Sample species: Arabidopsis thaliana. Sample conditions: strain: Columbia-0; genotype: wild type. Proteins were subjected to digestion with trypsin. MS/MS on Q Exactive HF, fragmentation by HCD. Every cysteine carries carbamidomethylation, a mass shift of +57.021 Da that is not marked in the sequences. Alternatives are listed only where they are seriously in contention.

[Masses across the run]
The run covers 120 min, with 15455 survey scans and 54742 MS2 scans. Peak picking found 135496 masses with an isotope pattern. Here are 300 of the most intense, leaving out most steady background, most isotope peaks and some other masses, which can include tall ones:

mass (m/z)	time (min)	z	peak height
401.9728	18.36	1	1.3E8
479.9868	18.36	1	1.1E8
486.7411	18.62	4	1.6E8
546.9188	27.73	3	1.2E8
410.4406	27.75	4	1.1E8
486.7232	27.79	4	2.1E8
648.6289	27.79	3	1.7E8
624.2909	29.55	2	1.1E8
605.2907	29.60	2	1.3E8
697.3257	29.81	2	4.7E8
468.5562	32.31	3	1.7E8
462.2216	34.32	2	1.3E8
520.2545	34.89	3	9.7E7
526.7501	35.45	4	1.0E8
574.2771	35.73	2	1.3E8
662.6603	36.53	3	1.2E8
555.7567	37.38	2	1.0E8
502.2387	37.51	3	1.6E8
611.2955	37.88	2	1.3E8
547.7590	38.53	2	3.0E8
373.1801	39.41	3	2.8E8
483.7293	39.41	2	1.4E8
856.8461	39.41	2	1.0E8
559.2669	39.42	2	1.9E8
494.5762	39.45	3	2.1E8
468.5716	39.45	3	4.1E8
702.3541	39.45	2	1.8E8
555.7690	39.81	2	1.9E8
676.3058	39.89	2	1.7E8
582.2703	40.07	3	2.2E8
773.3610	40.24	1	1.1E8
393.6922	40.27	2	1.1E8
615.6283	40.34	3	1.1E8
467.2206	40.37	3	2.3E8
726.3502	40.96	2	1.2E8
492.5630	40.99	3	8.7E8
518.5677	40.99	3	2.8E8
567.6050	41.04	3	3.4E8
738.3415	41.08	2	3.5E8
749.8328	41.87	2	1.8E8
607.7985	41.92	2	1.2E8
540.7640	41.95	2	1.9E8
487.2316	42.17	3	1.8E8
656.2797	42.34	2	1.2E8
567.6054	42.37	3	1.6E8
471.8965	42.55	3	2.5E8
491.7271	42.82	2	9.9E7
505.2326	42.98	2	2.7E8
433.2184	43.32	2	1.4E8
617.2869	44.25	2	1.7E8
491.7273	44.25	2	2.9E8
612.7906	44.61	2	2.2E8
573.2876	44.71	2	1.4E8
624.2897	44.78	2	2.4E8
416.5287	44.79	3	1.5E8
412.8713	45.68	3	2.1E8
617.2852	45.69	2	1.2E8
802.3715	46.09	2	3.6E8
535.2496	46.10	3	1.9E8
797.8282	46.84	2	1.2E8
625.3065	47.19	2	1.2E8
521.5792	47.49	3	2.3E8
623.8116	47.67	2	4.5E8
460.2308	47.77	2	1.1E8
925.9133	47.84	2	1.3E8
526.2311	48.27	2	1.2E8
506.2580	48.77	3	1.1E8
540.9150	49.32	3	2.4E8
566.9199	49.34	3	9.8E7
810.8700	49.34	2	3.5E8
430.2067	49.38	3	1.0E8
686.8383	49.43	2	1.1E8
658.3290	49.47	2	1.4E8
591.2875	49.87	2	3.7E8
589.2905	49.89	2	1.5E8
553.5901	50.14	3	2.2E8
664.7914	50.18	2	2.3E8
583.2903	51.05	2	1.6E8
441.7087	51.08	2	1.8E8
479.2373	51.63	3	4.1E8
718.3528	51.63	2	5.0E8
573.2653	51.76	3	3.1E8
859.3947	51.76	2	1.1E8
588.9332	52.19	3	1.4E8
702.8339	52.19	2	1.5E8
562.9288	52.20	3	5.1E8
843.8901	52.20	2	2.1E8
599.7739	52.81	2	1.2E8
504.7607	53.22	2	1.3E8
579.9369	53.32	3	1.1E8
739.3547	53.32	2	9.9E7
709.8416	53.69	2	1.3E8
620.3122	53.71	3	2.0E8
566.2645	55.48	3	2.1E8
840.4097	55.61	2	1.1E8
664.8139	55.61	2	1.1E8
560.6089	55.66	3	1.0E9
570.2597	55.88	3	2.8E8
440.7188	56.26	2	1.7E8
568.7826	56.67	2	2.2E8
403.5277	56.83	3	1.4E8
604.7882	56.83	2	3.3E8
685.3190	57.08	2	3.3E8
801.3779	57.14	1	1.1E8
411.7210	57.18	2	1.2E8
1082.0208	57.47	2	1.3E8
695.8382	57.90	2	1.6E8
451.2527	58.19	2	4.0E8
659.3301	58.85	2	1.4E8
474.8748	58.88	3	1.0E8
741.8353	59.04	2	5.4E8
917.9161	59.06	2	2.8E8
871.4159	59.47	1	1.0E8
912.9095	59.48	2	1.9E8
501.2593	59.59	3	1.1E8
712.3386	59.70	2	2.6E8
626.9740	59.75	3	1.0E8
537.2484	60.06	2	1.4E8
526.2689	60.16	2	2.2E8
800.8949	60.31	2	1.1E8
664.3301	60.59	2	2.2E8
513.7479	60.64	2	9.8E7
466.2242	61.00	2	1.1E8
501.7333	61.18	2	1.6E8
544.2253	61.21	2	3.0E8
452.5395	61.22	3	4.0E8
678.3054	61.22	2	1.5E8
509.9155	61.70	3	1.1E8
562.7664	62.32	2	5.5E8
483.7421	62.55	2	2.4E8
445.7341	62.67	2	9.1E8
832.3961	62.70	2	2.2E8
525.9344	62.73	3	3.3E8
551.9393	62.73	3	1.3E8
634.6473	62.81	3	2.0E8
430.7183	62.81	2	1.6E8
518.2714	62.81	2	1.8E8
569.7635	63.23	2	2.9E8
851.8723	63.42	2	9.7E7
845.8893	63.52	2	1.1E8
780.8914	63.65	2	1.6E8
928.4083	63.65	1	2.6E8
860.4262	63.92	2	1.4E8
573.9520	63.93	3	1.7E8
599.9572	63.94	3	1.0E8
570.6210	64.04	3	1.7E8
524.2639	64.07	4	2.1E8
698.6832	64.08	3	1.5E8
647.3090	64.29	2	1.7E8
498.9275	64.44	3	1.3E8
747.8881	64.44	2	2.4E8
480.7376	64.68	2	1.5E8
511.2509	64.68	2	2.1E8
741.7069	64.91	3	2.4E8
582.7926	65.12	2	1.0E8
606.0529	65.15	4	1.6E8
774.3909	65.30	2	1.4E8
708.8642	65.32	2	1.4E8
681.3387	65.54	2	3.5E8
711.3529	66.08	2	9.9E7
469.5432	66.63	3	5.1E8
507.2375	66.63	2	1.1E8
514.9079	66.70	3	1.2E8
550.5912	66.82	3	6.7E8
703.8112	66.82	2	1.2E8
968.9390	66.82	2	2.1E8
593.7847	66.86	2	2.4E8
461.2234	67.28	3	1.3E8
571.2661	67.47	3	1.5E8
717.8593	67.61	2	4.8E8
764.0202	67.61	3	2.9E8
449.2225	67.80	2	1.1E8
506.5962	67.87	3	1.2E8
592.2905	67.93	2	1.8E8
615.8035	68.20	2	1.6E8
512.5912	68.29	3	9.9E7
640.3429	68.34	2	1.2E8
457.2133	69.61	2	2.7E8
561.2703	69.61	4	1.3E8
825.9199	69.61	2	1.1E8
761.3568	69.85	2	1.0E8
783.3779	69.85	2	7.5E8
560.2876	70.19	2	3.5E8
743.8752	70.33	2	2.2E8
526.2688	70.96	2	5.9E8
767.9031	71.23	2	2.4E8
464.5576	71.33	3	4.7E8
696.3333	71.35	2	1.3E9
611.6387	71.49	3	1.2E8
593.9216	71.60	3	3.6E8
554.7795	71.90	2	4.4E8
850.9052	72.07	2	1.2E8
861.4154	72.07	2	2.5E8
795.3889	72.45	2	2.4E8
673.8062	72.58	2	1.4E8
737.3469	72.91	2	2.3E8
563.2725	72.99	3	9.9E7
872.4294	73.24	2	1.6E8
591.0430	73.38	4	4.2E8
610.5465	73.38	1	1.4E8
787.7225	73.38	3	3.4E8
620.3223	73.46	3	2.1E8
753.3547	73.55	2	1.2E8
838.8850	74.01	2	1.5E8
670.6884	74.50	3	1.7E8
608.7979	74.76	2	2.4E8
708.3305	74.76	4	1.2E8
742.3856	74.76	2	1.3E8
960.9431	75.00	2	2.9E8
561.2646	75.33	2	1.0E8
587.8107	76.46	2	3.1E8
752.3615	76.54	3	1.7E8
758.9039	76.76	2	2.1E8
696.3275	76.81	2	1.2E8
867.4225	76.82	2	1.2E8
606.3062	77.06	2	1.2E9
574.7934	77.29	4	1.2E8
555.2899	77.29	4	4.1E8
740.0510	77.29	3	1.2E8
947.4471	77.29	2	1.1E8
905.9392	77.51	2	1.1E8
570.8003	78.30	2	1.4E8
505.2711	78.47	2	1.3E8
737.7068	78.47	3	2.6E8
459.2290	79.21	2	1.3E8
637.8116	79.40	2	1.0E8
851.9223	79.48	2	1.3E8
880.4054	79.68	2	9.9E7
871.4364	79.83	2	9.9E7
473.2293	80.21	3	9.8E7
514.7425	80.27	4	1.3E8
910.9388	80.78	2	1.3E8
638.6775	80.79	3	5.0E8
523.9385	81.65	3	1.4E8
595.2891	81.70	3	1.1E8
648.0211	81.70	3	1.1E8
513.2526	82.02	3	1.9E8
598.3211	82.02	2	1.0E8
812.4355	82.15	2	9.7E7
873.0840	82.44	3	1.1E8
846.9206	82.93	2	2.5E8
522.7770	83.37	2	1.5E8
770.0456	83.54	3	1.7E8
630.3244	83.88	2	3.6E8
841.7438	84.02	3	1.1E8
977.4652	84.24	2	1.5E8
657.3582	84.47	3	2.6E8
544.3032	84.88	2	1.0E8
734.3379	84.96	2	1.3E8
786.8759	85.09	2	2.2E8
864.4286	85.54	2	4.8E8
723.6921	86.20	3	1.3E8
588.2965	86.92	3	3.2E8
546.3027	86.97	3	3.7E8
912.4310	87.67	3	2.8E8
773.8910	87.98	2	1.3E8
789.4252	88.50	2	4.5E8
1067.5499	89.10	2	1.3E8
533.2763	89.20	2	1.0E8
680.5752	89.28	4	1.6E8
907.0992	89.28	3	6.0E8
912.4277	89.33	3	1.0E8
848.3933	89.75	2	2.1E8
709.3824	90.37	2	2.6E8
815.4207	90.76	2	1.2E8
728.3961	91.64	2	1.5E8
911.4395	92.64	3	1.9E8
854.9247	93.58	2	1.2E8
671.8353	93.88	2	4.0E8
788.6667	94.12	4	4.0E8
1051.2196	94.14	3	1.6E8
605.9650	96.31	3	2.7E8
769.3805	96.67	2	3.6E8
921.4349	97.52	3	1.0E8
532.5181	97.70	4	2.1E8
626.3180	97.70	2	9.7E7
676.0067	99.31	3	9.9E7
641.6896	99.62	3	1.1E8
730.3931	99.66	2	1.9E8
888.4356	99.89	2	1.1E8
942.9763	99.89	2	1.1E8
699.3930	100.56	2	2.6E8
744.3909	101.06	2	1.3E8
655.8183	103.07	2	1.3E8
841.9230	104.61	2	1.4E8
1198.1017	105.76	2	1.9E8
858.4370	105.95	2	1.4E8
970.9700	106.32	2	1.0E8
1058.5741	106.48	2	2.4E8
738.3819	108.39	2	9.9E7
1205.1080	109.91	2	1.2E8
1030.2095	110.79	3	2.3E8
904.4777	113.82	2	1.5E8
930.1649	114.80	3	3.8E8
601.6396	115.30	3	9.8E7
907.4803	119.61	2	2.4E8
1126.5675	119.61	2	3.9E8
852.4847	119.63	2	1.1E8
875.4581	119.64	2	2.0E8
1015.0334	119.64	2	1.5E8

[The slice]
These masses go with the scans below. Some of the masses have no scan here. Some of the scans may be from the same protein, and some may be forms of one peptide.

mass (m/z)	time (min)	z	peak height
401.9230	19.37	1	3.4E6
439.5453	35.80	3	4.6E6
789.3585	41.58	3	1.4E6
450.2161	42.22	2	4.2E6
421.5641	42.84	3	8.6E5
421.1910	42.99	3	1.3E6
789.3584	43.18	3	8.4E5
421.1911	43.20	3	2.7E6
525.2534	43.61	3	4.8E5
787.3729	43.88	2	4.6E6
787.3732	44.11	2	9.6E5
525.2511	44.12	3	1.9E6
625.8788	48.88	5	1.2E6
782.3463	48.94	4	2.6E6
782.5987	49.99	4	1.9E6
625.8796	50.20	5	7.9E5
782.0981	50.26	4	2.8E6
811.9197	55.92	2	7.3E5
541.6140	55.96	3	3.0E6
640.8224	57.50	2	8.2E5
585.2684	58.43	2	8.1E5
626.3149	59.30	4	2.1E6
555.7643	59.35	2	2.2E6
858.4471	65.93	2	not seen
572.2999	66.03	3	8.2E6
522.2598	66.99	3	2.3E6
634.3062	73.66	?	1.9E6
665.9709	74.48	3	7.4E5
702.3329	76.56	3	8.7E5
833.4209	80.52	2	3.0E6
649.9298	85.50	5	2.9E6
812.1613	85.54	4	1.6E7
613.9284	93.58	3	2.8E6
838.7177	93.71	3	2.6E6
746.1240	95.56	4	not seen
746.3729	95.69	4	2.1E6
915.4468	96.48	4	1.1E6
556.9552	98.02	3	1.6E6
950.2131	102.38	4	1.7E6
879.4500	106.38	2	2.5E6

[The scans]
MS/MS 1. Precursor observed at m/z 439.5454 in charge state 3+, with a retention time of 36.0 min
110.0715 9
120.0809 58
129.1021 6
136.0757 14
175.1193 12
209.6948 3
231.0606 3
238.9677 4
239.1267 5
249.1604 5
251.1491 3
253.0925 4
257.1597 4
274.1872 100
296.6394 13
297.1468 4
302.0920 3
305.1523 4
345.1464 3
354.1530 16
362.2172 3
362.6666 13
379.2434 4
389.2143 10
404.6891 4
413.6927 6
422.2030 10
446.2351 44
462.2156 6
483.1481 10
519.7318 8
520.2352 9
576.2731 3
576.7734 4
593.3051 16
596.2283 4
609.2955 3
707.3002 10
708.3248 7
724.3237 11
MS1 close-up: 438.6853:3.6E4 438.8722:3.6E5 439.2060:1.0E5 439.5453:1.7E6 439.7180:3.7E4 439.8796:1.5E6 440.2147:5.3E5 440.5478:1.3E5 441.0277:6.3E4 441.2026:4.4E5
Ion assignments:
mz,ion
274.1872,y2
120.0809,imm F
446.2351,y4
354.1530,b6-NH3++
593.3051,y5
296.6394,b5-NH3++
362.6666,b6++
175.1193,y1
724.3237,b6
483.1481,internal HDDD
389.2143,y3
707.3002,b6-NH3
110.0715,imm H
708.3248,y6
239.1267,b4-NH3++
305.1523,b5++
379.2434,b3
253.0925,internal HD
257.1597,y2-NH3
251.1491,internal IH
362.2172,b3-NH3
576.2731,y5-NH3
231.0606,internal DD
609.2955,b5
Shortlist:
  KIHDDDFGDVR 99%

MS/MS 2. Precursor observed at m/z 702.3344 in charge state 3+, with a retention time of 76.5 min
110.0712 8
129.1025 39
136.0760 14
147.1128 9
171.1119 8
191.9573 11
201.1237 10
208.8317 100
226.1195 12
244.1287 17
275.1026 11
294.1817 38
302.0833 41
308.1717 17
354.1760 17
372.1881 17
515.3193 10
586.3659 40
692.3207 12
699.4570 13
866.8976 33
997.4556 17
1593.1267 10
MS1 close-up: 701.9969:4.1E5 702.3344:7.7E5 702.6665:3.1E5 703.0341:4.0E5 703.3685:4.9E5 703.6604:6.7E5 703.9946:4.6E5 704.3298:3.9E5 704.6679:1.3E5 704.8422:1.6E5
Ion assignments:
mz,ion
129.1025,y1-H2O
294.1817,y2
866.8976,y15++
372.1881,b3
244.1287,b2
354.1760,b3-H2O
308.1717,internal HLG
136.0760,imm Y
692.3207,y6
226.1195,b2-H2O
147.1128,y1
110.0712,imm H
Shortlist:
  DKQPCIADYAHLGPEDFK picked at isotope +1 90%

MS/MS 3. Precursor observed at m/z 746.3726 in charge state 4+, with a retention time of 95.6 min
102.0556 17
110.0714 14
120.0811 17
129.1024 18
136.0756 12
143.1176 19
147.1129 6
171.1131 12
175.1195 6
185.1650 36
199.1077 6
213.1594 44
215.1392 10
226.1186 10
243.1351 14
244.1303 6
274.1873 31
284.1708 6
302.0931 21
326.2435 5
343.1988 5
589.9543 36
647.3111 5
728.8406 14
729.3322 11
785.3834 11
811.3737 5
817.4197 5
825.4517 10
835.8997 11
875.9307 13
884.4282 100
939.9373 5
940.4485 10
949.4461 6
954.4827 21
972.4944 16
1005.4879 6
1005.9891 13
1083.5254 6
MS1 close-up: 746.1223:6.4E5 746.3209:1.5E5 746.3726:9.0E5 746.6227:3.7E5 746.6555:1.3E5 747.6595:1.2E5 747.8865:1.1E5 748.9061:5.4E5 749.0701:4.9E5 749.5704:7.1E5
Ion assignments:
mz,ion
884.4282,y15++
213.1594,b2
185.1650,a2
589.9543,y15+++
954.4827,y8
143.1176,internal AV-CO
129.1024,y1-H2O
102.0556,imm E
972.4944,b10
110.0714,imm H
243.1351,internal EL
728.8406,y12++
1005.9891,y17++ isotope
136.0756,imm Y
171.1131,internal AV
835.8997,y14++
785.3834,y13++
825.4517,b9-H2O
940.4485,y16-NH3++
215.1392,internal LT
1005.4879,y17++
1083.5254,y9
284.1708,y2
147.1129,y1
199.1077,internal PT
817.4197,y7
647.3111,y5
326.2435,b3
939.9373,y16-H2O++
Shortlist:
  VLLTASGNSELEPTLCNVEHAVYEAHK picked at isotope +1 98%

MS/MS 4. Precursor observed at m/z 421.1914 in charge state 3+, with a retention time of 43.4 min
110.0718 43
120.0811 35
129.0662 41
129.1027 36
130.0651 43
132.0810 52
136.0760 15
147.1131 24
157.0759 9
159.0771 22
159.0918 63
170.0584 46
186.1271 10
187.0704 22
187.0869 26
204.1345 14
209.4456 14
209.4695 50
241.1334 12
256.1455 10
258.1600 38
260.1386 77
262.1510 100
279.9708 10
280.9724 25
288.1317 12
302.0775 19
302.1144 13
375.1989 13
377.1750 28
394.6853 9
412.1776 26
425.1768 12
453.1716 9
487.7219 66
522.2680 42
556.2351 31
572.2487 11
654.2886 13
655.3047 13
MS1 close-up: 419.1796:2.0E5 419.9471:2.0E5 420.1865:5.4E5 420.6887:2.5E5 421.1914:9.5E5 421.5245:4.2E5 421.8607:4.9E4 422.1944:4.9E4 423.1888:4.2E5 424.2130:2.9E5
Ion assignments:
mz,ion
260.1386,a2
487.7219,y9++
159.0918,imm W
110.0718,imm H
522.2680,y5
129.1027,y1-H2O
120.0811,imm F
147.1131,y1
204.1345,y2
375.1989,y4
288.1317,b2
572.2487,y10-NH3++
453.1716,internal GEEH
394.6853,y7++
Shortlist:
  TWGEEHFGNGK 99%

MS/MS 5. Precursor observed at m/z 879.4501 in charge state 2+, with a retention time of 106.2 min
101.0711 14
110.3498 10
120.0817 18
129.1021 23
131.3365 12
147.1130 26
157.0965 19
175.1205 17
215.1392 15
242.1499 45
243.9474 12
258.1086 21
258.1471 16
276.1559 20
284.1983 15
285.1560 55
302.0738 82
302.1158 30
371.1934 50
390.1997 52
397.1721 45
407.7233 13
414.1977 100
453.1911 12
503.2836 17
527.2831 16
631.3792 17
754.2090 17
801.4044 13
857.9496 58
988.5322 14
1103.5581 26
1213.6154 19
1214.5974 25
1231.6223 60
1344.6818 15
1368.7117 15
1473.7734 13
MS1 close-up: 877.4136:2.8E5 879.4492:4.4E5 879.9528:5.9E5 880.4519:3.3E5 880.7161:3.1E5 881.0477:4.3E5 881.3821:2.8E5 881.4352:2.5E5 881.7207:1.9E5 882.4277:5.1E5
Ion assignments:
mz,ion
414.1977,b3
1231.6223,y10
285.1560,b2
390.1997,y3
371.1934,internal QEI
397.1721,b3-NH3
242.1499,internal IQ
147.1130,y1
1103.5581,y9
1214.5974,y10-NH3
129.1021,a1
258.1086,internal QE
276.1559,y2
1213.6154,y10-H2O
157.0965,b1
503.2836,y4
631.3792,y5
527.2831,b4
258.1471,y2-H2O
1368.7117,b11
101.0711,imm Q
988.5322,y8
801.4044,y13++
Shortlist:
  [Carbamyl]-LQEIQDDLEKINEK 90%

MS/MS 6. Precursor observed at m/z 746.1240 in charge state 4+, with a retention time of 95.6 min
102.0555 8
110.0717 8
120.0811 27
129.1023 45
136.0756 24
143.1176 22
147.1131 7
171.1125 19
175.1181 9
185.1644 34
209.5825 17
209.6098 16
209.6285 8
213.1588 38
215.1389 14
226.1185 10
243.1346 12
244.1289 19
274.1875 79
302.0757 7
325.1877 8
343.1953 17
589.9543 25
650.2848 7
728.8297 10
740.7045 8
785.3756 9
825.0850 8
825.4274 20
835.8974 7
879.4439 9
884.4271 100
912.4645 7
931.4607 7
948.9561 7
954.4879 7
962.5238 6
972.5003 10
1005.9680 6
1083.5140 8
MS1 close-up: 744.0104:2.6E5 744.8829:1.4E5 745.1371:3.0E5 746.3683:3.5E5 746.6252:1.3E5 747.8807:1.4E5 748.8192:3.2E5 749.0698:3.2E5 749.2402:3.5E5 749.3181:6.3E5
Ion assignments:
mz,ion
884.4271,y15++
129.1023,y1-H2O
213.1588,b2
185.1644,a2
589.9543,y15+++
136.0756,imm Y
143.1176,internal AV-CO
171.1125,internal AV
215.1389,internal LT
243.1346,internal EL
972.5003,b10
728.8297,y12++
785.3756,y13++
102.0555,imm E
1083.5140,y9
110.0717,imm H
954.4879,y8
948.9561,y16++
147.1131,y1
835.8974,y14++
Shortlist:
  VLLTASGNSELEPTLCNVEHAVYEAHK 90%

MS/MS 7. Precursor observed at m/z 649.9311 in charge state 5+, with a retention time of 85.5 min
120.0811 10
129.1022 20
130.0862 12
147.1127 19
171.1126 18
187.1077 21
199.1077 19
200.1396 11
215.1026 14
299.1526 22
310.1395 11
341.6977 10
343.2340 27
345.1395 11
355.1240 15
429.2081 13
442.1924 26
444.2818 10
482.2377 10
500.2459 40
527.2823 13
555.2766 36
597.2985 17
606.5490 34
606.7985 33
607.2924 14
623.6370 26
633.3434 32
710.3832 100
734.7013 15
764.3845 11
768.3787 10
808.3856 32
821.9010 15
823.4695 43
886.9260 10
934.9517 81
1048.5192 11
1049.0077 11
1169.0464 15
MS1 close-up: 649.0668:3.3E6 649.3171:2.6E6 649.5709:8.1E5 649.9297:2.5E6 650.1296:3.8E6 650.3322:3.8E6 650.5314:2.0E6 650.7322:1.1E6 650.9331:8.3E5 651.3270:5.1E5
Ion assignments:
mz,ion
710.3832,b7
934.9517,y16++
823.4695,b8
500.2459,b5
555.2766,internal PTENL
808.3856,y21+++
633.3434,y11++
343.2340,y3
442.1924,internal PTEN
623.6370,y16+++
299.1526,b6++
129.1022,y1-H2O
147.1127,y1
199.1077,internal PT
171.1126,internal AV
597.2985,b6
821.9010,y14++
429.2081,b4
130.0862,y1-NH3
345.1395,internal TEN
764.3845,y13++
1048.5192,y18++
200.1396,internal KA
120.0811,imm F
482.2377,b5-H2O
444.2818,y4
Shortlist:
  DANKAPILPTENLPEDFDWRDHGAVTPVK 90%

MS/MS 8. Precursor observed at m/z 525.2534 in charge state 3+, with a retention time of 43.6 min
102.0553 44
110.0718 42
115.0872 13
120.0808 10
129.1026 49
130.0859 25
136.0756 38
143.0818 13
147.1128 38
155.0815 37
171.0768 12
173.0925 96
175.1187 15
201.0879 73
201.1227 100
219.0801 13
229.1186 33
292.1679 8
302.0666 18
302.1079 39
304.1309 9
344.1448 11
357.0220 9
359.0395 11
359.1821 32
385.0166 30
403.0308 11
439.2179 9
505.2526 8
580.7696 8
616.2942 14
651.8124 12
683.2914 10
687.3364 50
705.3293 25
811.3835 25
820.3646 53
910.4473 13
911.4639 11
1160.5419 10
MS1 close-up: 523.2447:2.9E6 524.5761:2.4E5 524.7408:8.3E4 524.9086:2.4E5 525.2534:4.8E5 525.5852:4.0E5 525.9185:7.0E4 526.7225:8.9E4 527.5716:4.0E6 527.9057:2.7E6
Ion assignments:
mz,ion
173.0925,a2
201.0879,b2
687.3364,y12++
129.1026,y1-H2O
102.0553,imm E
136.0756,imm Y
147.1128,y1
811.3835,y6
130.0859,y1-NH3
616.2942,y10++
910.4473,y7
651.8124,y11++
683.2914,y5
1160.5419,y9
439.2179,y3
580.7696,y9++
Shortlist:
  AEAAASYVKDEYEK 99%

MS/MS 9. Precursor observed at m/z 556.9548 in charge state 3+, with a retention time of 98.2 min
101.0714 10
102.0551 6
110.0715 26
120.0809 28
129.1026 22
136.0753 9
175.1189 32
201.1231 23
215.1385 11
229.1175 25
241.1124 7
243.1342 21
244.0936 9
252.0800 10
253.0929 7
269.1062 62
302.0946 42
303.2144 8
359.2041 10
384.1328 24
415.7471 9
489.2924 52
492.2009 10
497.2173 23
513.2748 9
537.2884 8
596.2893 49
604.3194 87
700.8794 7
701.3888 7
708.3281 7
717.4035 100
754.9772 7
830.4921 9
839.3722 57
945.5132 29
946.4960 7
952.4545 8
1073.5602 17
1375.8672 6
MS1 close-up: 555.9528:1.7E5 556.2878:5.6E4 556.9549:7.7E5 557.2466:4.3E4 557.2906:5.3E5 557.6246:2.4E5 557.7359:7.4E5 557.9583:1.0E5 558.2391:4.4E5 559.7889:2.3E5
Ion assignments:
mz,ion
717.4035,y5
604.3194,y4
269.1062,b2
839.3722,b7
489.2924,y3
596.2893,b5
175.1189,y1
945.5132,y7
110.0715,imm H
229.1175,internal DL
384.1328,b3
497.2173,b4
201.1231,internal DL-CO
101.0714,imm Q
359.2041,y5++
244.0936,internal QD
513.2748,y12+++
830.4921,y6
415.7471,y6++
952.4545,b8
537.2884,y8++
303.2144,y2
700.8794,y11++
241.1124,a2
253.0929,internal HD
Shortlist:
  MHDLVQDILDWKR 99%

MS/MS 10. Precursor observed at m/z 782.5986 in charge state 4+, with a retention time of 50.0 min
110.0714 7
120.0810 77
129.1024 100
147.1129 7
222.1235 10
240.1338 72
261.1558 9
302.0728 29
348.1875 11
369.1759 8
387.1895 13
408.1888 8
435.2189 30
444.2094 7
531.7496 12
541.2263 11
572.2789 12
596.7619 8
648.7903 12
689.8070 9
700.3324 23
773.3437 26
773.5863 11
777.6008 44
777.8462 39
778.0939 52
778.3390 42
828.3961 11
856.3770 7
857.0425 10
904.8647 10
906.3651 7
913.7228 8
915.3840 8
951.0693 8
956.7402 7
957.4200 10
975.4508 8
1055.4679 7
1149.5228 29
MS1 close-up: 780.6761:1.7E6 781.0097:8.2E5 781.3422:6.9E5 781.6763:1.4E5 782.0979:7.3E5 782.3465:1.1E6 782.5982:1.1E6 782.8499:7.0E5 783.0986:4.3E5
Ion assignments:
mz,ion
129.1024,y1-H2O
120.0810,imm F
240.1338,b2-H2O
778.0939,p-NH3++++ isotope
777.6008,p-H2O++++
778.3390,p-NH3++++ 2nd isotope
777.8462,p-NH3++++
435.2189,y4
1149.5228,y10
700.3324,y6
387.1895,b3
572.2789,y5
531.7496,y9++
648.7903,y11++
541.2263,b5-H2O
828.3961,y7
348.1875,y3
261.1558,y2
369.1759,b3-H2O
915.3840,b18++
975.4508,y8
913.7228,y26+++
110.0714,imm H
856.3770,y24+++
147.1129,y1
444.2094,b4
956.7402,y27+++
Shortlist:
  EKEGN[Deamidated]GIEEADKNGDNGAFSSFQQHSSNK picked at isotope +2 35%
  EKEGNGIEEADKNGDN[Deamidated]GAFSSFQQHSSNK picked at isotope +2 30%
  EKEGNGIEEADKN[Deamidated]GDNGAFSSFQQHSSNK picked at isotope +2 20%

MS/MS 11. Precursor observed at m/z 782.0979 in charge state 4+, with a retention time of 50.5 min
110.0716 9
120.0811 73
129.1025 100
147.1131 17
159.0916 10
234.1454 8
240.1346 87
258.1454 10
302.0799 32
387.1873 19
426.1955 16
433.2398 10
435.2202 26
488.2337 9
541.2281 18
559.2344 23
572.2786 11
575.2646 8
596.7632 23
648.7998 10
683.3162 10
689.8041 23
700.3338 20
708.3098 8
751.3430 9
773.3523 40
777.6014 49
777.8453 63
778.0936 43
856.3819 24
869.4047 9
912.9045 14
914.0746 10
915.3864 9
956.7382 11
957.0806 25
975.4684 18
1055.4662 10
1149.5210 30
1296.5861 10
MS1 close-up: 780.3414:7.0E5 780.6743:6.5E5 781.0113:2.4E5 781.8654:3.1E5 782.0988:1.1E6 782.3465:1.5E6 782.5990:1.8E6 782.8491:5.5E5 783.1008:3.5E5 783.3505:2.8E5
Ion assignments:
mz,ion
129.1025,y1-H2O
240.1346,b2-H2O
120.0811,imm F
777.8453,p-NH3++++
777.6014,p-H2O++++
778.0936,p-NH3++++ isotope
1149.5210,y10
435.2202,y4
957.0806,y27+++ isotope
856.3819,y24+++
559.2344,b5
700.3338,y6
387.1873,b3
975.4684,y8
541.2281,b5-H2O
147.1131,y1
426.1955,b4-H2O
912.9045,y17++
572.2786,y5
956.7382,y27+++
648.7998,y11++
258.1454,b2
683.3162,y6-NH3
1296.5861,y11
488.2337,y8++
110.0716,imm H
915.3864,b18++
708.3098,b13++
575.2646,y10++
Shortlist:
  EKEGN[Deamidated]GIEEADKNGDNGAFSSFQQHSSNK 85%

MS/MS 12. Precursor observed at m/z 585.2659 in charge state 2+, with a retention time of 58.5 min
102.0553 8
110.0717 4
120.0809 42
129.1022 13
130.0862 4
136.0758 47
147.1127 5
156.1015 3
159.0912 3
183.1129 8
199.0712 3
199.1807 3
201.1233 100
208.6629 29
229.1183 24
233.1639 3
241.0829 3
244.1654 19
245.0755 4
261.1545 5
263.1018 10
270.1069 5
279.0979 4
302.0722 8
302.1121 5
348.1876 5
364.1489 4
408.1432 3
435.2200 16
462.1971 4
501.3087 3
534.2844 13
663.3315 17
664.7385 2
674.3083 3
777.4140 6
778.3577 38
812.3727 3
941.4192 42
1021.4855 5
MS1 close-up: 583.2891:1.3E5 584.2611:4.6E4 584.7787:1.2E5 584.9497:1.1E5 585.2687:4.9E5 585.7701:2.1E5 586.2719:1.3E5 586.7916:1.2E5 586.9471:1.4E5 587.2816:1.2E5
Ion assignments:
mz,ion
201.1233,a2
136.0758,imm Y
941.4192,y9
778.3577,y8
229.1183,b2
663.3315,y7
435.2200,y5
534.2844,y6
129.1022,y1-H2O
102.0553,imm E
348.1876,y4
147.1127,y1
261.1545,y3
279.0979,internal YD
245.0755,internal DE
130.0862,y1-NH3
408.1432,internal YDE
Shortlist:
  DLYDEVSSGGK 90%

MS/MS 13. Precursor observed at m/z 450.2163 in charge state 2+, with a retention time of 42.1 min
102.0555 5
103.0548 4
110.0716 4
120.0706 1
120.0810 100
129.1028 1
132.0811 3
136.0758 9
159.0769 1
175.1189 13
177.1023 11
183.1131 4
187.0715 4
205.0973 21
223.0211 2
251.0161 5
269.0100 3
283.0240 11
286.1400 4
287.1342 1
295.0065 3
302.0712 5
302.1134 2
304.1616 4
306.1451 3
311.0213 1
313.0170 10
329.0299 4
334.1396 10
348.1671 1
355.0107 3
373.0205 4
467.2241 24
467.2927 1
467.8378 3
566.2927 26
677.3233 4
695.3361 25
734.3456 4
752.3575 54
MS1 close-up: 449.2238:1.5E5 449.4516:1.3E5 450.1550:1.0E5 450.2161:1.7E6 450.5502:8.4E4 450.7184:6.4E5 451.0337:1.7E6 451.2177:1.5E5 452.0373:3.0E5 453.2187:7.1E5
Ion assignments:
mz,ion
120.0810,imm F
752.3575,y6
566.2927,y4
695.3361,y5
467.2241,y3
205.0973,b2
175.1189,y1
177.1023,a2
334.1396,b3
136.0758,imm Y
102.0555,imm E
677.3233,y5-H2O
304.1616,y2
187.0715,internal GE
734.3456,y6-H2O
286.1400,internal GEV
306.1451,a3
287.1342,y2-NH3
159.0769,internal GE-CO
Shortlist:
  FGEVYER 99%

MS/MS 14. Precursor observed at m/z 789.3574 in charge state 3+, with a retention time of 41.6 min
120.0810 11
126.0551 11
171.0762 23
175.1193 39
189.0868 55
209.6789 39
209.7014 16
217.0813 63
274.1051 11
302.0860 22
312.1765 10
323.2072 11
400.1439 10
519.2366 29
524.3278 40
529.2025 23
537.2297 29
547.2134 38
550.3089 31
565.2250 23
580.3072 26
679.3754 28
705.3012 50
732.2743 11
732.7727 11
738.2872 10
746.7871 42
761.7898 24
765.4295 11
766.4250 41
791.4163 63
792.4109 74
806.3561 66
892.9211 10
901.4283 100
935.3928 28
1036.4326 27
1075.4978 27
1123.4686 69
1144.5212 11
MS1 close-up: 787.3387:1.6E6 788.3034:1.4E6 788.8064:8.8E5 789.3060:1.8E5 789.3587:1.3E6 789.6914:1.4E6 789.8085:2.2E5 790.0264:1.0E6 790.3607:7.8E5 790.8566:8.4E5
Ion assignments:
mz,ion
901.4283,y16++
1123.4686,y10
806.3561,y7
217.0813,b2
189.0868,a2
705.3012,y6
547.2134,b6-H2O
537.2297,a6
519.2366,y4
679.3754,internal PPKQEV
935.3928,y8
1075.4978,y20++
1036.4326,y9
580.3072,internal PPKQE
565.2250,b6
274.1051,b3
1144.5212,b11
120.0810,imm F
323.2072,internal PPK
892.9211,y16-NH3++
400.1439,b5-H2O
Shortlist:
  SEGSGFPPKQEVSTETGEENEK 90%

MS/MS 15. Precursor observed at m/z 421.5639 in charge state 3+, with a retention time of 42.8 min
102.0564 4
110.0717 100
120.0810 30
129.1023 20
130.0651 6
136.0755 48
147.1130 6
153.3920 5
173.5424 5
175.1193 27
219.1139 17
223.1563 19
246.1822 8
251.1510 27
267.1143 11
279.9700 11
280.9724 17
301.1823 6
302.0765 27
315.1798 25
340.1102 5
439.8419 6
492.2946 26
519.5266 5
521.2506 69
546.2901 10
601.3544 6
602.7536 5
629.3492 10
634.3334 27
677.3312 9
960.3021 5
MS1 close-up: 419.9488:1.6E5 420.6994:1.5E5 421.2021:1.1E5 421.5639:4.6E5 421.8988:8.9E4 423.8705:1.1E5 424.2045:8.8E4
Ion assignments:
mz,ion
110.0717,imm H
521.2506,y4
251.1510,b2
175.1193,y1
634.3334,y5
492.2946,b4
315.1798,b5++
223.1563,a2
629.3492,b5
601.3544,a5
Shortlist:
  HLLQHIVSCR 98%

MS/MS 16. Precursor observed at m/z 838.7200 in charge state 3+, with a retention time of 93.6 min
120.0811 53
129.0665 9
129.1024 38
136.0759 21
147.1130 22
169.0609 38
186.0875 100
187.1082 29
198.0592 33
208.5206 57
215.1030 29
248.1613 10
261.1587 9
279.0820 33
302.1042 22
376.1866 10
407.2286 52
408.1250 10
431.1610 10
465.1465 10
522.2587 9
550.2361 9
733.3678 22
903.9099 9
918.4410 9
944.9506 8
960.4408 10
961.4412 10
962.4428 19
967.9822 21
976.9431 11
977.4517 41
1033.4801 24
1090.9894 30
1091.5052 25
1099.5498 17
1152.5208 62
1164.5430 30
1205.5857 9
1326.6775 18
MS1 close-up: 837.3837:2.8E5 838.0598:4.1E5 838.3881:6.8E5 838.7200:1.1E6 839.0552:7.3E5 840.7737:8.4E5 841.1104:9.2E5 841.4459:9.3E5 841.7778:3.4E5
Ion assignments:
mz,ion
186.0875,b2
1152.5208,y9
120.0811,imm F
977.4517,y15++ isotope
129.1024,y1-H2O
169.0609,b2-NH3
1090.9894,y17++
1164.5430,y18++
1033.4801,y16++
147.1130,y1
136.0759,imm Y
976.9431,y15++
431.1610,b4-NH3
248.1613,y2
376.1866,internal FDL
261.1587,internal LF
Shortlist:
  GQFDLFQSM[Oxidation]YKPFLEECETK picked at isotope +1 90%

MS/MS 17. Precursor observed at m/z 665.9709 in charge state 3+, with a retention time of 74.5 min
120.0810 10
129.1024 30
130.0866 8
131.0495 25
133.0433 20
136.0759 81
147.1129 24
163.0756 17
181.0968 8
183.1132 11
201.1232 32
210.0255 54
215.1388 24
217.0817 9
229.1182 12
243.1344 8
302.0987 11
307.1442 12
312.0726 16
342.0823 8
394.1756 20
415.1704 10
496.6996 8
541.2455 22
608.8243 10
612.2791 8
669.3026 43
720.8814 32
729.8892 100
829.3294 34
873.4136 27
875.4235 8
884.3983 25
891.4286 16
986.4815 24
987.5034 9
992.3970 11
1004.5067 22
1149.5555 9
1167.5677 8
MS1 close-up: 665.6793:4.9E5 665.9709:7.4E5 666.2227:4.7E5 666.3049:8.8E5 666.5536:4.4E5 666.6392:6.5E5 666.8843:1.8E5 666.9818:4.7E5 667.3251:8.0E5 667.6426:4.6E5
Ion assignments:
mz,ion
136.0759,imm Y
669.3026,y6
829.3294,y7
201.1232,a2
129.1024,y1-H2O
873.4136,b7-H2O
884.3983,y14++
147.1129,y1
1004.5067,b8
541.2455,y4
133.0433,imm C(cam)
394.1756,y3
891.4286,b7
307.1442,y2
229.1182,b2
992.3970,y8
120.0810,imm F
415.1704,y7++
1149.5555,b9-H2O
1167.5677,b9
130.0866,y1-NH3
612.2791,y5
496.6996,y8++
Shortlist:
  EVYLRDDIYCGAFSCK 99%

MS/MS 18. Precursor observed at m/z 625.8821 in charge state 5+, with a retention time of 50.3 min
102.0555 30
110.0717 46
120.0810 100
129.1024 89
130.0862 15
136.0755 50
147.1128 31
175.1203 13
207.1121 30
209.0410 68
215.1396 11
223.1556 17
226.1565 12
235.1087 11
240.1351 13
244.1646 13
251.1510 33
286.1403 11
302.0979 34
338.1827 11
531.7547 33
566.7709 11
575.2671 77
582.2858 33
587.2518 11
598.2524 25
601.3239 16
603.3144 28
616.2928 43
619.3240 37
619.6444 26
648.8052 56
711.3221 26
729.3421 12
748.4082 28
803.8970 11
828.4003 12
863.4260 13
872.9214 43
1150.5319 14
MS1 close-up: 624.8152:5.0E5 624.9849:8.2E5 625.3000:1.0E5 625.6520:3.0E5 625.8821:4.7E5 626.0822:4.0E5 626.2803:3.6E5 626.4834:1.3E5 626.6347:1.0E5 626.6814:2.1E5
The same neutral mass as scan 11, in a different charge state and at about the same time. The peaks in common include that scan's y1, y10++ and y11++.
Ion assignments:
mz,ion
120.0810,imm F
129.1024,y1-H2O
575.2671,y10++
648.8052,y11++
110.0717,imm H
302.0979,internal EGN[Deamidated]
531.7547,y9++
147.1128,y1
102.0555,a1
207.1121,internal FS-CO
598.2524,b6-H2O
130.0862,y1-NH3
240.1351,b2-H2O
828.4003,y7
729.3421,b7
587.2518,b11++
286.1403,internal N[Deamidated]GI
235.1087,internal FS
Shortlist:
  EKEGN[Deamidated]GIEEADKNGDNGAFSSFQQHSSNK 85%

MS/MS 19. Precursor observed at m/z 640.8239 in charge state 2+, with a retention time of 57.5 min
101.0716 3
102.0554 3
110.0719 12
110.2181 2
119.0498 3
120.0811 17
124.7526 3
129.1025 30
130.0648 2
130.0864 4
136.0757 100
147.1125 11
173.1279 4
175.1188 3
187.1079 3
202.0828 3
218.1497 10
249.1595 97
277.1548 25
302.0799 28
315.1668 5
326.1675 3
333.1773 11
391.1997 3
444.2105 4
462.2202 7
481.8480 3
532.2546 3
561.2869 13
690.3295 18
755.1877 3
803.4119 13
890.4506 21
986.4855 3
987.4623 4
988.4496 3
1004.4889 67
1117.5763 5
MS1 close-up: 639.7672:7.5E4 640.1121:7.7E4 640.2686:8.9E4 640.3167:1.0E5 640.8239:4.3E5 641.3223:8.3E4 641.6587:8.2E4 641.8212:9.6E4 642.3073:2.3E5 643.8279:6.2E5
Ion assignments:
mz,ion
136.0757,imm Y
249.1595,a2
1004.4889,y9
129.1025,y1-H2O
277.1548,b2
890.4506,y8
690.3295,y6
561.2869,y5
803.4119,y7
333.1773,y3
147.1125,y1
218.1497,y2
462.2202,y4
1117.5763,y10
315.1668,y3-H2O
444.2105,y4-H2O
987.4623,y9-NH3
130.0864,y1-NH3
986.4855,y9-H2O
391.1997,b3
202.0828,internal NS
102.0554,imm E
Shortlist:
  YLNSLEVEDAK 99%

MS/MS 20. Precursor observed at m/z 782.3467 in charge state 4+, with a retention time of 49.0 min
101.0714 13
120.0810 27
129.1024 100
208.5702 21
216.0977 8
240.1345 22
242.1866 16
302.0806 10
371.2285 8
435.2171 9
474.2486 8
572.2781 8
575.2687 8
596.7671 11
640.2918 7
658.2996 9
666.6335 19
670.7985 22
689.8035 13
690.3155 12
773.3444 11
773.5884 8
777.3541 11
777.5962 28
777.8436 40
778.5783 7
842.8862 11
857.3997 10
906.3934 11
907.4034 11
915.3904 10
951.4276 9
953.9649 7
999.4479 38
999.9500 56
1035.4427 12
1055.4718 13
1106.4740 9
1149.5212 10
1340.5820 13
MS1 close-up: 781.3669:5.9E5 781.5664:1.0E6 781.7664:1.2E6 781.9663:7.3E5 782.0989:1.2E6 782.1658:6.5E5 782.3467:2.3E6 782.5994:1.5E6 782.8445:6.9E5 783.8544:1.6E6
Ion assignments:
mz,ion
129.1024,y1-H2O
777.8436,p-NH3++++
999.4479,y28+++
777.5962,p-H2O++++
120.0810,imm F
240.1345,b2-H2O
101.0714,imm Q
906.3934,b18-H2O++
915.3904,b18++
1149.5212,y10
857.3997,b8
435.2171,y4
572.2781,y5
575.2687,y10++
640.2918,y11-NH3++
Shortlist:
  EKEGNGIEEADKN[Deamidated]GDNGAFSSFQQHSSNK picked at isotope +1 45%
  EKEGNGIEEADKNGDN[Deamidated]GAFSSFQQHSSNK picked at isotope +1 40%

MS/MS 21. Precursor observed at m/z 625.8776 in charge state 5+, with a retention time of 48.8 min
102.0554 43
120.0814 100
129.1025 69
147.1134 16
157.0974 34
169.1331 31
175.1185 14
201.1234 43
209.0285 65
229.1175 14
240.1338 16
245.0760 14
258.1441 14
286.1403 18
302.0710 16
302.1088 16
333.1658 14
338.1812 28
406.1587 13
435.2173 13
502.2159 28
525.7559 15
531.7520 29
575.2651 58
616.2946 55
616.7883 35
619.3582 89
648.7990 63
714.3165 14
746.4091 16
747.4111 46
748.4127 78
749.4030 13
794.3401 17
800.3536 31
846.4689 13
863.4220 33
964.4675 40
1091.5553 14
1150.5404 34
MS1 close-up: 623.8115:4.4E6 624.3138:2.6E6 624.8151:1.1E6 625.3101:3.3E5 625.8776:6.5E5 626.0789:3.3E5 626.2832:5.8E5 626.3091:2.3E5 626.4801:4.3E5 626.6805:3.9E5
Ion assignments:
mz,ion
120.0814,imm F
129.1025,y1-H2O
648.7990,y11++
575.2651,y10++
102.0554,a1
531.7520,y9++
286.1403,internal N[Deamidated]GI
794.3401,b15++
240.1338,b2-H2O
147.1134,y1
258.1441,b2
435.2173,y4
Shortlist:
  EKEGN[Deamidated]GIEEADKNGDNGAFSSFQQHSSNK 45%
  EKEGNGIEEADKN[Deamidated]GDNGAFSSFQQHSSNK 40%
  EKEGNGIEEADKNGDN[Deamidated]GAFSSFQQHSSNK 5%

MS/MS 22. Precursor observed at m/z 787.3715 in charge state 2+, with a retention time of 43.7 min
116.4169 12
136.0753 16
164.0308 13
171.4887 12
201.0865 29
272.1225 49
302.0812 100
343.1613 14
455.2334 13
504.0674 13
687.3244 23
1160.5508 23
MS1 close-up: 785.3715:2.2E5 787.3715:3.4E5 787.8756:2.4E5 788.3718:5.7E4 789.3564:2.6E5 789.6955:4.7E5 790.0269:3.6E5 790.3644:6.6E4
The same neutral mass as scan 8, in a different charge state and at about the same time. Shared peaks include that scan's b2, y9 and y12++.
Ion assignments:
mz,ion
272.1225,b3
201.0865,b2
1160.5508,y9
687.3244,y12++
136.0753,imm Y
343.1613,b4
Shortlist:
  AEAAASYVKDEYEK 90%

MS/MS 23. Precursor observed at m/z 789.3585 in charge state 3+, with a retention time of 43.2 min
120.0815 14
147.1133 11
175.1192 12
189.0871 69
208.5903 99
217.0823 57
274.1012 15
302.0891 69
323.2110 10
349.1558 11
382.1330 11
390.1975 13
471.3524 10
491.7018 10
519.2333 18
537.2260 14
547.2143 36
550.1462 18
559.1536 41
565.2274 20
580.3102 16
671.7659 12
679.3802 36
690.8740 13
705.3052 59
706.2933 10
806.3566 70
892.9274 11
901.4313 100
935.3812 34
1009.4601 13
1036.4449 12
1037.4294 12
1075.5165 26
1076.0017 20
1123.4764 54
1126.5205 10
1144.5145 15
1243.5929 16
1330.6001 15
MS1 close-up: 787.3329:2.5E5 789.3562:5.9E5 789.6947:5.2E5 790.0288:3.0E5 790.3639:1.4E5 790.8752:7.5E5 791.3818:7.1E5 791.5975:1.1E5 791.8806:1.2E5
The same precursor as scan 14, but 2 min later. Shared peaks include that scan's y4, y6, y7, y8, y9, y10, y16++ and y20++.
Ion assignments:
mz,ion
901.4313,y16++
806.3566,y7
189.0871,a2
705.3052,y6
217.0823,b2
1123.4764,y10
679.3802,internal PPKQEV
547.2143,b6-H2O
935.3812,y8
1075.5165,y20++
565.2274,b6
519.2333,y4
1243.5929,b12
580.3102,internal PPKQE
274.1012,b3
1144.5145,b11
120.0815,imm F
390.1975,y3
1037.4294,b20-NH3++
1036.4449,y9
892.9274,y16-NH3++
147.1133,y1
323.2110,internal PPK
1126.5205,b11-H2O
Shortlist:
  SEGSGFPPKQEVSTETGEENEK 99%

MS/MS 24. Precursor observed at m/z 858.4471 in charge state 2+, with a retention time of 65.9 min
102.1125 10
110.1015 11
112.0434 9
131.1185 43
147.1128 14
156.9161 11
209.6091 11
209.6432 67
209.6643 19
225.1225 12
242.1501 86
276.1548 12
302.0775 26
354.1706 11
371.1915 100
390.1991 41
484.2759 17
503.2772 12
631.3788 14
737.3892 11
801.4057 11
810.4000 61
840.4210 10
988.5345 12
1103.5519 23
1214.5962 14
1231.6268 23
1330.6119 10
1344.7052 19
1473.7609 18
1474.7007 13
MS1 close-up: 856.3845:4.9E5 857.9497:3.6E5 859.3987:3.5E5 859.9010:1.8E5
Ion assignments:
mz,ion
371.1915,b3
242.1501,b2
390.1991,y3
1103.5519,y9
1231.6268,y10
1344.7052,y11
1473.7609,y12
484.2759,b4
1214.5962,y10-NH3
631.3788,y5
147.1128,y1
225.1225,b2-NH3
503.2772,y4
988.5345,y8
276.1548,y2
354.1706,b3-NH3
801.4057,y13++
737.3892,y12++
Shortlist:
  LQEIQDDLEKINEK picked at isotope +1 99%

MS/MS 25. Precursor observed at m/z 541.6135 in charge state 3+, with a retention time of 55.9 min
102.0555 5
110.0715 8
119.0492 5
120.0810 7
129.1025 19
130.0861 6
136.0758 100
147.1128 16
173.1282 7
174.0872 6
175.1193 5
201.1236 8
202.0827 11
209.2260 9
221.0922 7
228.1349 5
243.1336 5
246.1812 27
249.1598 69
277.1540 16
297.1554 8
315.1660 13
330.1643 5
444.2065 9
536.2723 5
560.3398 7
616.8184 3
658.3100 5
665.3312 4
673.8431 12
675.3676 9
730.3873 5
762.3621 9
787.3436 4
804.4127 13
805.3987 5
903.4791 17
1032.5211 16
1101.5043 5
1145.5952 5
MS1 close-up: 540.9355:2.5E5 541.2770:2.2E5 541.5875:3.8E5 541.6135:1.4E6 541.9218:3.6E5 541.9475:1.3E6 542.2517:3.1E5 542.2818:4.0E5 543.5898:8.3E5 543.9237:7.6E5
Compared with scan 19, the neutral mass is about 342.19 Da heavier. The peaks in common include scan 19's b2 and y1. Moved by the same mass: that scan's y2 to 560.3398 (y5 here), y3 to 675.3676 (y6 here), y4 to 804.4127 (y7 here), y5 to 903.4791 (y8 here), y6 to 1032.5211 (y9 here).
Ion assignments:
mz,ion
136.0758,imm Y
249.1598,a2
246.1812,y2
129.1025,y1-H2O
903.4791,y8
1032.5211,y9
277.1540,b2
147.1128,y1
804.4127,y7
315.1660,internal LNS
673.8431,y12++
202.0827,internal NS
675.3676,y6
444.2065,internal NSLE
201.1236,internal SL
297.1554,internal LNS-H2O
173.1282,internal SL-CO
560.3398,y5
130.0861,y1-NH3
174.0872,internal NS-CO
102.0555,imm E
243.1336,internal LE
330.1643,internal SLE
730.3873,y13++
1145.5952,y10
228.1349,internal LN
665.3312,y12-NH3++
616.8184,y11++
Shortlist:
  YLNSLEVEDAKDVK 99%

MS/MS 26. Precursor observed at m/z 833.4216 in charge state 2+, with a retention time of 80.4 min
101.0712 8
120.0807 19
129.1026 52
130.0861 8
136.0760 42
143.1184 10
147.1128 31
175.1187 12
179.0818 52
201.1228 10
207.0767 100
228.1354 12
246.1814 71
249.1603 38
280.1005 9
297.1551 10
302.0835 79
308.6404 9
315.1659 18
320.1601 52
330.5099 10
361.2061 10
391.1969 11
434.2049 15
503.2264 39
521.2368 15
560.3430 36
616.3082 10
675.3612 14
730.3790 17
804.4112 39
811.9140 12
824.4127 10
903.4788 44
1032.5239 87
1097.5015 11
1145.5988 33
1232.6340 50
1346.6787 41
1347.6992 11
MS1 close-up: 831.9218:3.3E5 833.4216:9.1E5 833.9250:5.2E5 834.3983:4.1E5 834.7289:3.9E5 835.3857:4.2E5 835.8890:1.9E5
Compared with scan 25, this peptide measures about 43.01 Da heavier. Recurring here: that scan's y2, y5, y6, y7, y8, y9, y10 and y13++. Moved by the same mass: scan 25's b2 to 320.1601.
Ion assignments:
mz,ion
207.0767,b1
1032.5239,y9
246.1814,y2
320.1601,b2
179.0818,a1
129.1026,y1-H2O
1232.6340,y11
903.4788,y8
136.0760,imm Y
1346.6787,y12
503.2264,b4-H2O
804.4112,y7
560.3430,y5
1145.5988,y10
147.1128,y1
315.1659,internal LNS
730.3790,y13++
521.2368,b4
434.2049,b3
675.3612,y6
228.1354,internal LN
824.4127,p-H2O++
297.1551,internal LNS-H2O
361.2061,y3
201.1228,internal SL
616.3082,b5-H2O
130.0861,y1-NH3
Shortlist:
  [Carbamyl]-YLNSLEVEDAKDVK 90%

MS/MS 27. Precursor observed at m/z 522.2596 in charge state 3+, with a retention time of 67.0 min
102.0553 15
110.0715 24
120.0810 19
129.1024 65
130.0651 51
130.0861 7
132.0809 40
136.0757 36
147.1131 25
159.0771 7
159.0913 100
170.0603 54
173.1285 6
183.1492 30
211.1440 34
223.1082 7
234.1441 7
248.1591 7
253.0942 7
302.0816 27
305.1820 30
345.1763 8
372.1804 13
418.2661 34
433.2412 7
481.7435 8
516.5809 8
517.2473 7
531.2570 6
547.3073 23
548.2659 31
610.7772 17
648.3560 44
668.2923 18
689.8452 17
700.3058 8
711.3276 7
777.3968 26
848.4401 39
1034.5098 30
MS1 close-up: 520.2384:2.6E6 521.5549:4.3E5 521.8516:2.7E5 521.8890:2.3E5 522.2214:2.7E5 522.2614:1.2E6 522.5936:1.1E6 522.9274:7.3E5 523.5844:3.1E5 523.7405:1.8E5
Ion assignments:
mz,ion
159.0913,imm W
129.1024,y1-H2O
648.3560,y6
848.4401,y8
418.2661,y4
1034.5098,y9
305.1820,y3
777.3968,y7
147.1131,y1
547.3073,y5
689.8452,y12++
102.0553,imm E
345.1763,internal TDK
516.5809,p-NH3+++
700.3058,b5-NH3
159.0771,internal GT
130.0861,y1-NH3
248.1591,y2
531.2570,b4
Shortlist:
  WTDKWAETELGTK 99%

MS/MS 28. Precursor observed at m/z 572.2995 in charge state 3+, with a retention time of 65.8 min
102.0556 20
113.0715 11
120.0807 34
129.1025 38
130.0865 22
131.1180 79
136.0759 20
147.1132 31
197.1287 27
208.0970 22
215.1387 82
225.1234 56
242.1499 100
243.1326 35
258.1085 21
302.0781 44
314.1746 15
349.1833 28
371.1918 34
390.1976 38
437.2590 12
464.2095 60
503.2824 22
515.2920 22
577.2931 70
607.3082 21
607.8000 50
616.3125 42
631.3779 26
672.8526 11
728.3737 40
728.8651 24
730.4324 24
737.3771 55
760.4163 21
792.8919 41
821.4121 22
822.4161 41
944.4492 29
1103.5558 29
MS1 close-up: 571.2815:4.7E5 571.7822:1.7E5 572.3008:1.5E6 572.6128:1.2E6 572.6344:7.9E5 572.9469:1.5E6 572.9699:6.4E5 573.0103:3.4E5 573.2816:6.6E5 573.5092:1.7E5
Compared with scan 5, this peptide measures about 43.01 Da lighter. Recurring here: scan 5's y1, y3, y4, y5 and y9. Moved by the same mass: that scan's b2 to 242.1499, b3 to 371.1918.
Ion assignments:
mz,ion
242.1499,b2
215.1387,internal EI-CO
225.1234,b2-NH3
737.3771,y12++
607.8000,y10-NH3++
616.3125,y10++
792.8919,y13-NH3++
728.3737,y12-H2O++
129.1025,y1-H2O
390.1976,y3
243.1326,internal EI
371.1918,b3
147.1132,y1
1103.5558,y9
631.3779,y5
728.8651,y12-NH3++
130.0865,y1-NH3
503.2824,y4
607.3082,y10-H2O++
258.1085,internal QE
760.4163,y6
102.0556,imm E
437.2590,y7++
672.8526,y11++
Shortlist:
  LQEIQDDLEKINEK 99%

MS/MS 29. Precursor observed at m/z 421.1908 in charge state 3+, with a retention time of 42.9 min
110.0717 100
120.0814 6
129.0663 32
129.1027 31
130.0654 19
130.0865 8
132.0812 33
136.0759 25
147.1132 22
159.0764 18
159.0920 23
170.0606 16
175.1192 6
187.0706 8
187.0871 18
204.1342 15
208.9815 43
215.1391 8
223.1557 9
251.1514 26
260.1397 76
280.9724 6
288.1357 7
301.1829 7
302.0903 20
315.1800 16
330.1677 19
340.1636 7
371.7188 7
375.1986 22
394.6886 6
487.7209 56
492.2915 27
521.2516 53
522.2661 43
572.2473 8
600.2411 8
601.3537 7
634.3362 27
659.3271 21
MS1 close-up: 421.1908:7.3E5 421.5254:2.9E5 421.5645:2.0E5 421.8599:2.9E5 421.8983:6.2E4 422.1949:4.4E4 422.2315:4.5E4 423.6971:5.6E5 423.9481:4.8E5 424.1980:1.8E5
The same precursor as scan 4. Recurring here: that scan's b2, y1, y2, y4, y5, y7++ and y9++.
Ion assignments:
mz,ion
110.0717,imm H
260.1397,a2
487.7209,y9++
522.2661,y5
129.1027,y1-H2O
159.0920,imm W
147.1132,y1
375.1986,y4
659.3271,y6
330.1677,y6++
159.0764,internal GE-CO
204.1342,y2
187.0706,internal GE
130.0865,y1-NH3
572.2473,y10-NH3++
288.1357,b2
394.6886,y7++
120.0814,imm F
Shortlist:
  TWGEEHFGNGK 99%

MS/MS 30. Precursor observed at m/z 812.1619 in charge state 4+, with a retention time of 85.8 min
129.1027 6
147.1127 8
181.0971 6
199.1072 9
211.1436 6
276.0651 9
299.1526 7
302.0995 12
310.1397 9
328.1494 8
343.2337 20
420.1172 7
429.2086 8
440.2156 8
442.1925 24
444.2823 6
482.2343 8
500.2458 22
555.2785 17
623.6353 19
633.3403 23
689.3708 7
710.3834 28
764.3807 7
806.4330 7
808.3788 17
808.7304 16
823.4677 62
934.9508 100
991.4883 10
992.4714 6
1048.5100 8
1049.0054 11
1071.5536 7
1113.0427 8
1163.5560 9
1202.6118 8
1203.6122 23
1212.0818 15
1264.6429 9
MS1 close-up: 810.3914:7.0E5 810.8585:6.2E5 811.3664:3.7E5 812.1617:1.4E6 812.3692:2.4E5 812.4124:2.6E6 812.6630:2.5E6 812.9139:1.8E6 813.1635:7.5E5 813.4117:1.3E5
Same neutral mass as scan 7, at another charge and at about the same time. Shared peaks include scan 7's y1, y3, y4, y11++, y13++, y16++, y16+++ and y18++.
Ion assignments:
mz,ion
934.9508,y16++
823.4677,b8
710.3834,b7
442.1925,internal PTEN
633.3403,y11++
500.2458,b5
343.2337,y3
623.6353,y16+++
555.2785,internal PTENL
1212.0818,y21++
1049.0054,y18++ isotope
991.4883,y17++
199.1072,internal PT
310.1397,internal PTE-H2O
1264.6429,b12
1163.5560,y20++
429.2086,b4
147.1127,y1
1048.5100,y18++
328.1494,internal PTE
482.2343,b5-H2O
1113.0427,y19++
689.3708,b13++
299.1526,b6++
764.3807,y13++
806.4330,b8-NH3
129.1027,y1-H2O
211.1436,internal PI
444.2823,y4
181.0971,internal PT-H2O
Shortlist:
  DANKAPILPTENLPEDFDWRDHGAVTPVK 99%

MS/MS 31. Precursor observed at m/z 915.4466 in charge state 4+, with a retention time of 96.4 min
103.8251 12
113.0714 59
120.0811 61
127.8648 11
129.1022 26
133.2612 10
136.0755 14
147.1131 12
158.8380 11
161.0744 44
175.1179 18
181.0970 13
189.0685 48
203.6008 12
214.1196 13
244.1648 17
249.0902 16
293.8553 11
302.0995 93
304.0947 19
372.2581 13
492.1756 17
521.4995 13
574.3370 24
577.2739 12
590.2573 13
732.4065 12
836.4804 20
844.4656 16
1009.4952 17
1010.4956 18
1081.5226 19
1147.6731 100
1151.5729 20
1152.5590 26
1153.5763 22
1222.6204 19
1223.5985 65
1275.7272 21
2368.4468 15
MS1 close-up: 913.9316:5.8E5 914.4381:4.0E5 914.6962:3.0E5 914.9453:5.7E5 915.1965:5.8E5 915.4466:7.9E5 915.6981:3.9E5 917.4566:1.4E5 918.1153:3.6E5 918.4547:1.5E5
Ion assignments:
mz,ion
1147.6731,y10
302.0995,internal ADD
120.0811,imm F
189.0685,b2
161.0744,a2
129.1022,y1-H2O
574.3370,y10++
1275.7272,y11
836.4804,y7
304.0947,b3
244.1648,y2
136.0755,imm Y
372.2581,y3
147.1131,y1
Shortlist:
  GMDSGFAADDQYNLYDKGLFTAQPTLSTLYKPK picked at isotope +3 70%
  GMDSGFAADDQYN[Deamidated]LYDKGLFTAQPTLSTLYKPK picked at isotope +2 15%
A deamidated peptide is hard to tell from a heavier isotope of the unmodified one.

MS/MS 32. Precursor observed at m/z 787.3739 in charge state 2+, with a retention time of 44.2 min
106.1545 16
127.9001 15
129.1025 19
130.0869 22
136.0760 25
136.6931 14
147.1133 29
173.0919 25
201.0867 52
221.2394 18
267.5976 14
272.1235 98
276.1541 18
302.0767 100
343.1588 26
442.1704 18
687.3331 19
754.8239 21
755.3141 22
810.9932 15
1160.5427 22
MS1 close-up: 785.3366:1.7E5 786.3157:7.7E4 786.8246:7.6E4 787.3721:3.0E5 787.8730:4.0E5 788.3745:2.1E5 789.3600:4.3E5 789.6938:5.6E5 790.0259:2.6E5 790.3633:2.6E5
The same precursor as scan 22. Shared peaks include scan 22's b2, b3, b4, y9 and y12++.
Ion assignments:
mz,ion
272.1235,b3
201.0867,b2
147.1133,y1
343.1588,b4
173.0919,a2
136.0760,imm Y
1160.5427,y9
130.0869,y1-NH3
687.3331,y12++
129.1025,y1-H2O
276.1541,y2
Shortlist:
  AEAAASYVKDEYEK 90%

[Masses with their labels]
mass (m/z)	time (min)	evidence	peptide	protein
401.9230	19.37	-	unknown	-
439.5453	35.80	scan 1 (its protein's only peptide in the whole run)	KIHDDDFGDVR	SOG1 (rests on one peptide)
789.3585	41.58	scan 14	SEGSGFPPKQEVSTETGEENEK	NUP50A
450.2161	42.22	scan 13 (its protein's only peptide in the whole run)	FGEVYER	ENAP2 (rests on one peptide)
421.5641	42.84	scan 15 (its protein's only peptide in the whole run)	HLLQHIVSCR	Homoserine dehydrogenase (F4K6Y9) (rests on one peptide)
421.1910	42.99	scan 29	TWGEEHFGNGK	ESV1
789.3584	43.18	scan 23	SEGSGFPPKQEVSTETGEENEK	NUP50A
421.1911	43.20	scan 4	TWGEEHFGNGK	ESV1
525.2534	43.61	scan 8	AEAAASYVKDEYEK	GALAK
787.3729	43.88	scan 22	AEAAASYVKDEYEK	GALAK
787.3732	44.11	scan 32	AEAAASYVKDEYEK	GALAK
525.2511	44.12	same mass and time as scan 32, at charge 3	AEAAASYVKDEYEK	GALAK
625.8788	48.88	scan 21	EKEGN[Deamidated]GIEEADKNGDNGAFSSFQQHSSNK (uncertain)	NUP50A
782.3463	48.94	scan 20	EKEGNGIEEADKN[Deamidated]GDNGAFSSFQQHSSNK picked at isotope +1 (uncertain)	NUP50A
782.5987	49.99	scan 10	EKEGN[Deamidated]GIEEADKNGDNGAFSSFQQHSSNK picked at isotope +2 (uncertain)	NUP50A
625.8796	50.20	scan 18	EKEGN[Deamidated]GIEEADKNGDNGAFSSFQQHSSNK	NUP50A
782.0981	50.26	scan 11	EKEGN[Deamidated]GIEEADKNGDNGAFSSFQQHSSNK	NUP50A
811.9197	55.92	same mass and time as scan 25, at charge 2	YLNSLEVEDAKDVK	NRP1
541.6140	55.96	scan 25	YLNSLEVEDAKDVK	NRP1
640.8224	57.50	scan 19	YLNSLEVEDAK	NRP1
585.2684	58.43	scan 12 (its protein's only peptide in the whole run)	DLYDEVSSGGK	Uncharacterized protein (A0A5S9XST1) (rests on one peptide)
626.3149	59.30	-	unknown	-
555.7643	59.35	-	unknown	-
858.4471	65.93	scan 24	LQEIQDDLEKINEK picked at isotope +1	NRP1 (or a close relative)
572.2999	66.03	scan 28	LQEIQDDLEKINEK	NRP1 (or a close relative)
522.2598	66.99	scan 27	WTDKWAETELGTK	ESV1
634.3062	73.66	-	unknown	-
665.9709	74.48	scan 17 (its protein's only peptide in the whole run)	EVYLRDDIYCGAFSCK	RRP44A (rests on one peptide)
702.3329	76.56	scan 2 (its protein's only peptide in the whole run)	DKQPCIADYAHLGPEDFK picked at isotope +1	SOG1 (rests on one peptide)
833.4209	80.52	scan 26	[Carbamyl]-YLNSLEVEDAKDVK	NRP1
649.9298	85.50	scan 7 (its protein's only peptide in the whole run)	DANKAPILPTENLPEDFDWRDHGAVTPVK	RD19A (rests on one peptide)
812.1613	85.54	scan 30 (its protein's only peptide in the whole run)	DANKAPILPTENLPEDFDWRDHGAVTPVK	RD19A (rests on one peptide)
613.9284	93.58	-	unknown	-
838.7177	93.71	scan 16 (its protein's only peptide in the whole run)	GQFDLFQSM[Oxidation]YKPFLEECETK picked at isotope +1	Phosphatidate cytidylyltransferase, mitochondrial (A0A654FIA1) (rests on one peptide)
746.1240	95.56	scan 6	VLLTASGNSELEPTLCNVEHAVYEAHK	GALAK
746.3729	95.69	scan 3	VLLTASGNSELEPTLCNVEHAVYEAHK picked at isotope +1	GALAK
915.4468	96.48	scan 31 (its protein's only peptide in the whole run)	GMDSGFAADDQYNLYDKGLFTAQPTLSTLYKPK picked at isotope +3 (uncertain)	SKIP (rests on one peptide)
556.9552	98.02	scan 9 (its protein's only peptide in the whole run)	MHDLVQDILDWKR	Phosphatidate cytidylyltransferase, mitochondrial (A0A654FIA1) (rests on one peptide)
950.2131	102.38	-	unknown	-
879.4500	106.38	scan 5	[Carbamyl]-LQEIQDDLEKINEK	NRP1 (or a close relative)

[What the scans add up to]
- Scans 1 and 2: 2 peptides of SUPPRESSOR OF GAMMA RESPONSE 1 (SOG1, Q6NQK2). These scans cover residues 140-150 and 386-403 of its 449 residues.
- Scans 3, 6, 8, 22 and 32: 2 peptides of Galacturonokinase (GALAK, Q8VYG2). These scans cover residues 263-289 and 383-396 of its 424 residues.
- Scans 4, 27 and 29: 2 peptides of Protein EARLY STARVATION 1, chloroplastic (ESV1, F4I9G2). These scans cover residues 296-308 and 341-351 of its 426 residues.
- Scans 5, 19, 24, 25, 26 and 28: 3 peptides of NAP1-related protein 1 (NRP1, Q9CA59). These scans cover residues 34-47 and 105-118 of its 256 residues. 1 of the peptides could also come from a close relative.
- Scans 9 and 16: 2 peptides of Phosphatidate cytidylyltransferase, mitochondrial (At3g47630, A0A654FIA1). These scans cover residues 108-120 and 198-217 of its 332 residues.
- Scans 10, 11, 14, 18, 20, 21 and 23: 2 peptides of Nuclear pore complex protein NUP50A (NUP50A, Q9C829). These scans cover residues 199-227 and 284-305 of its 440 residues.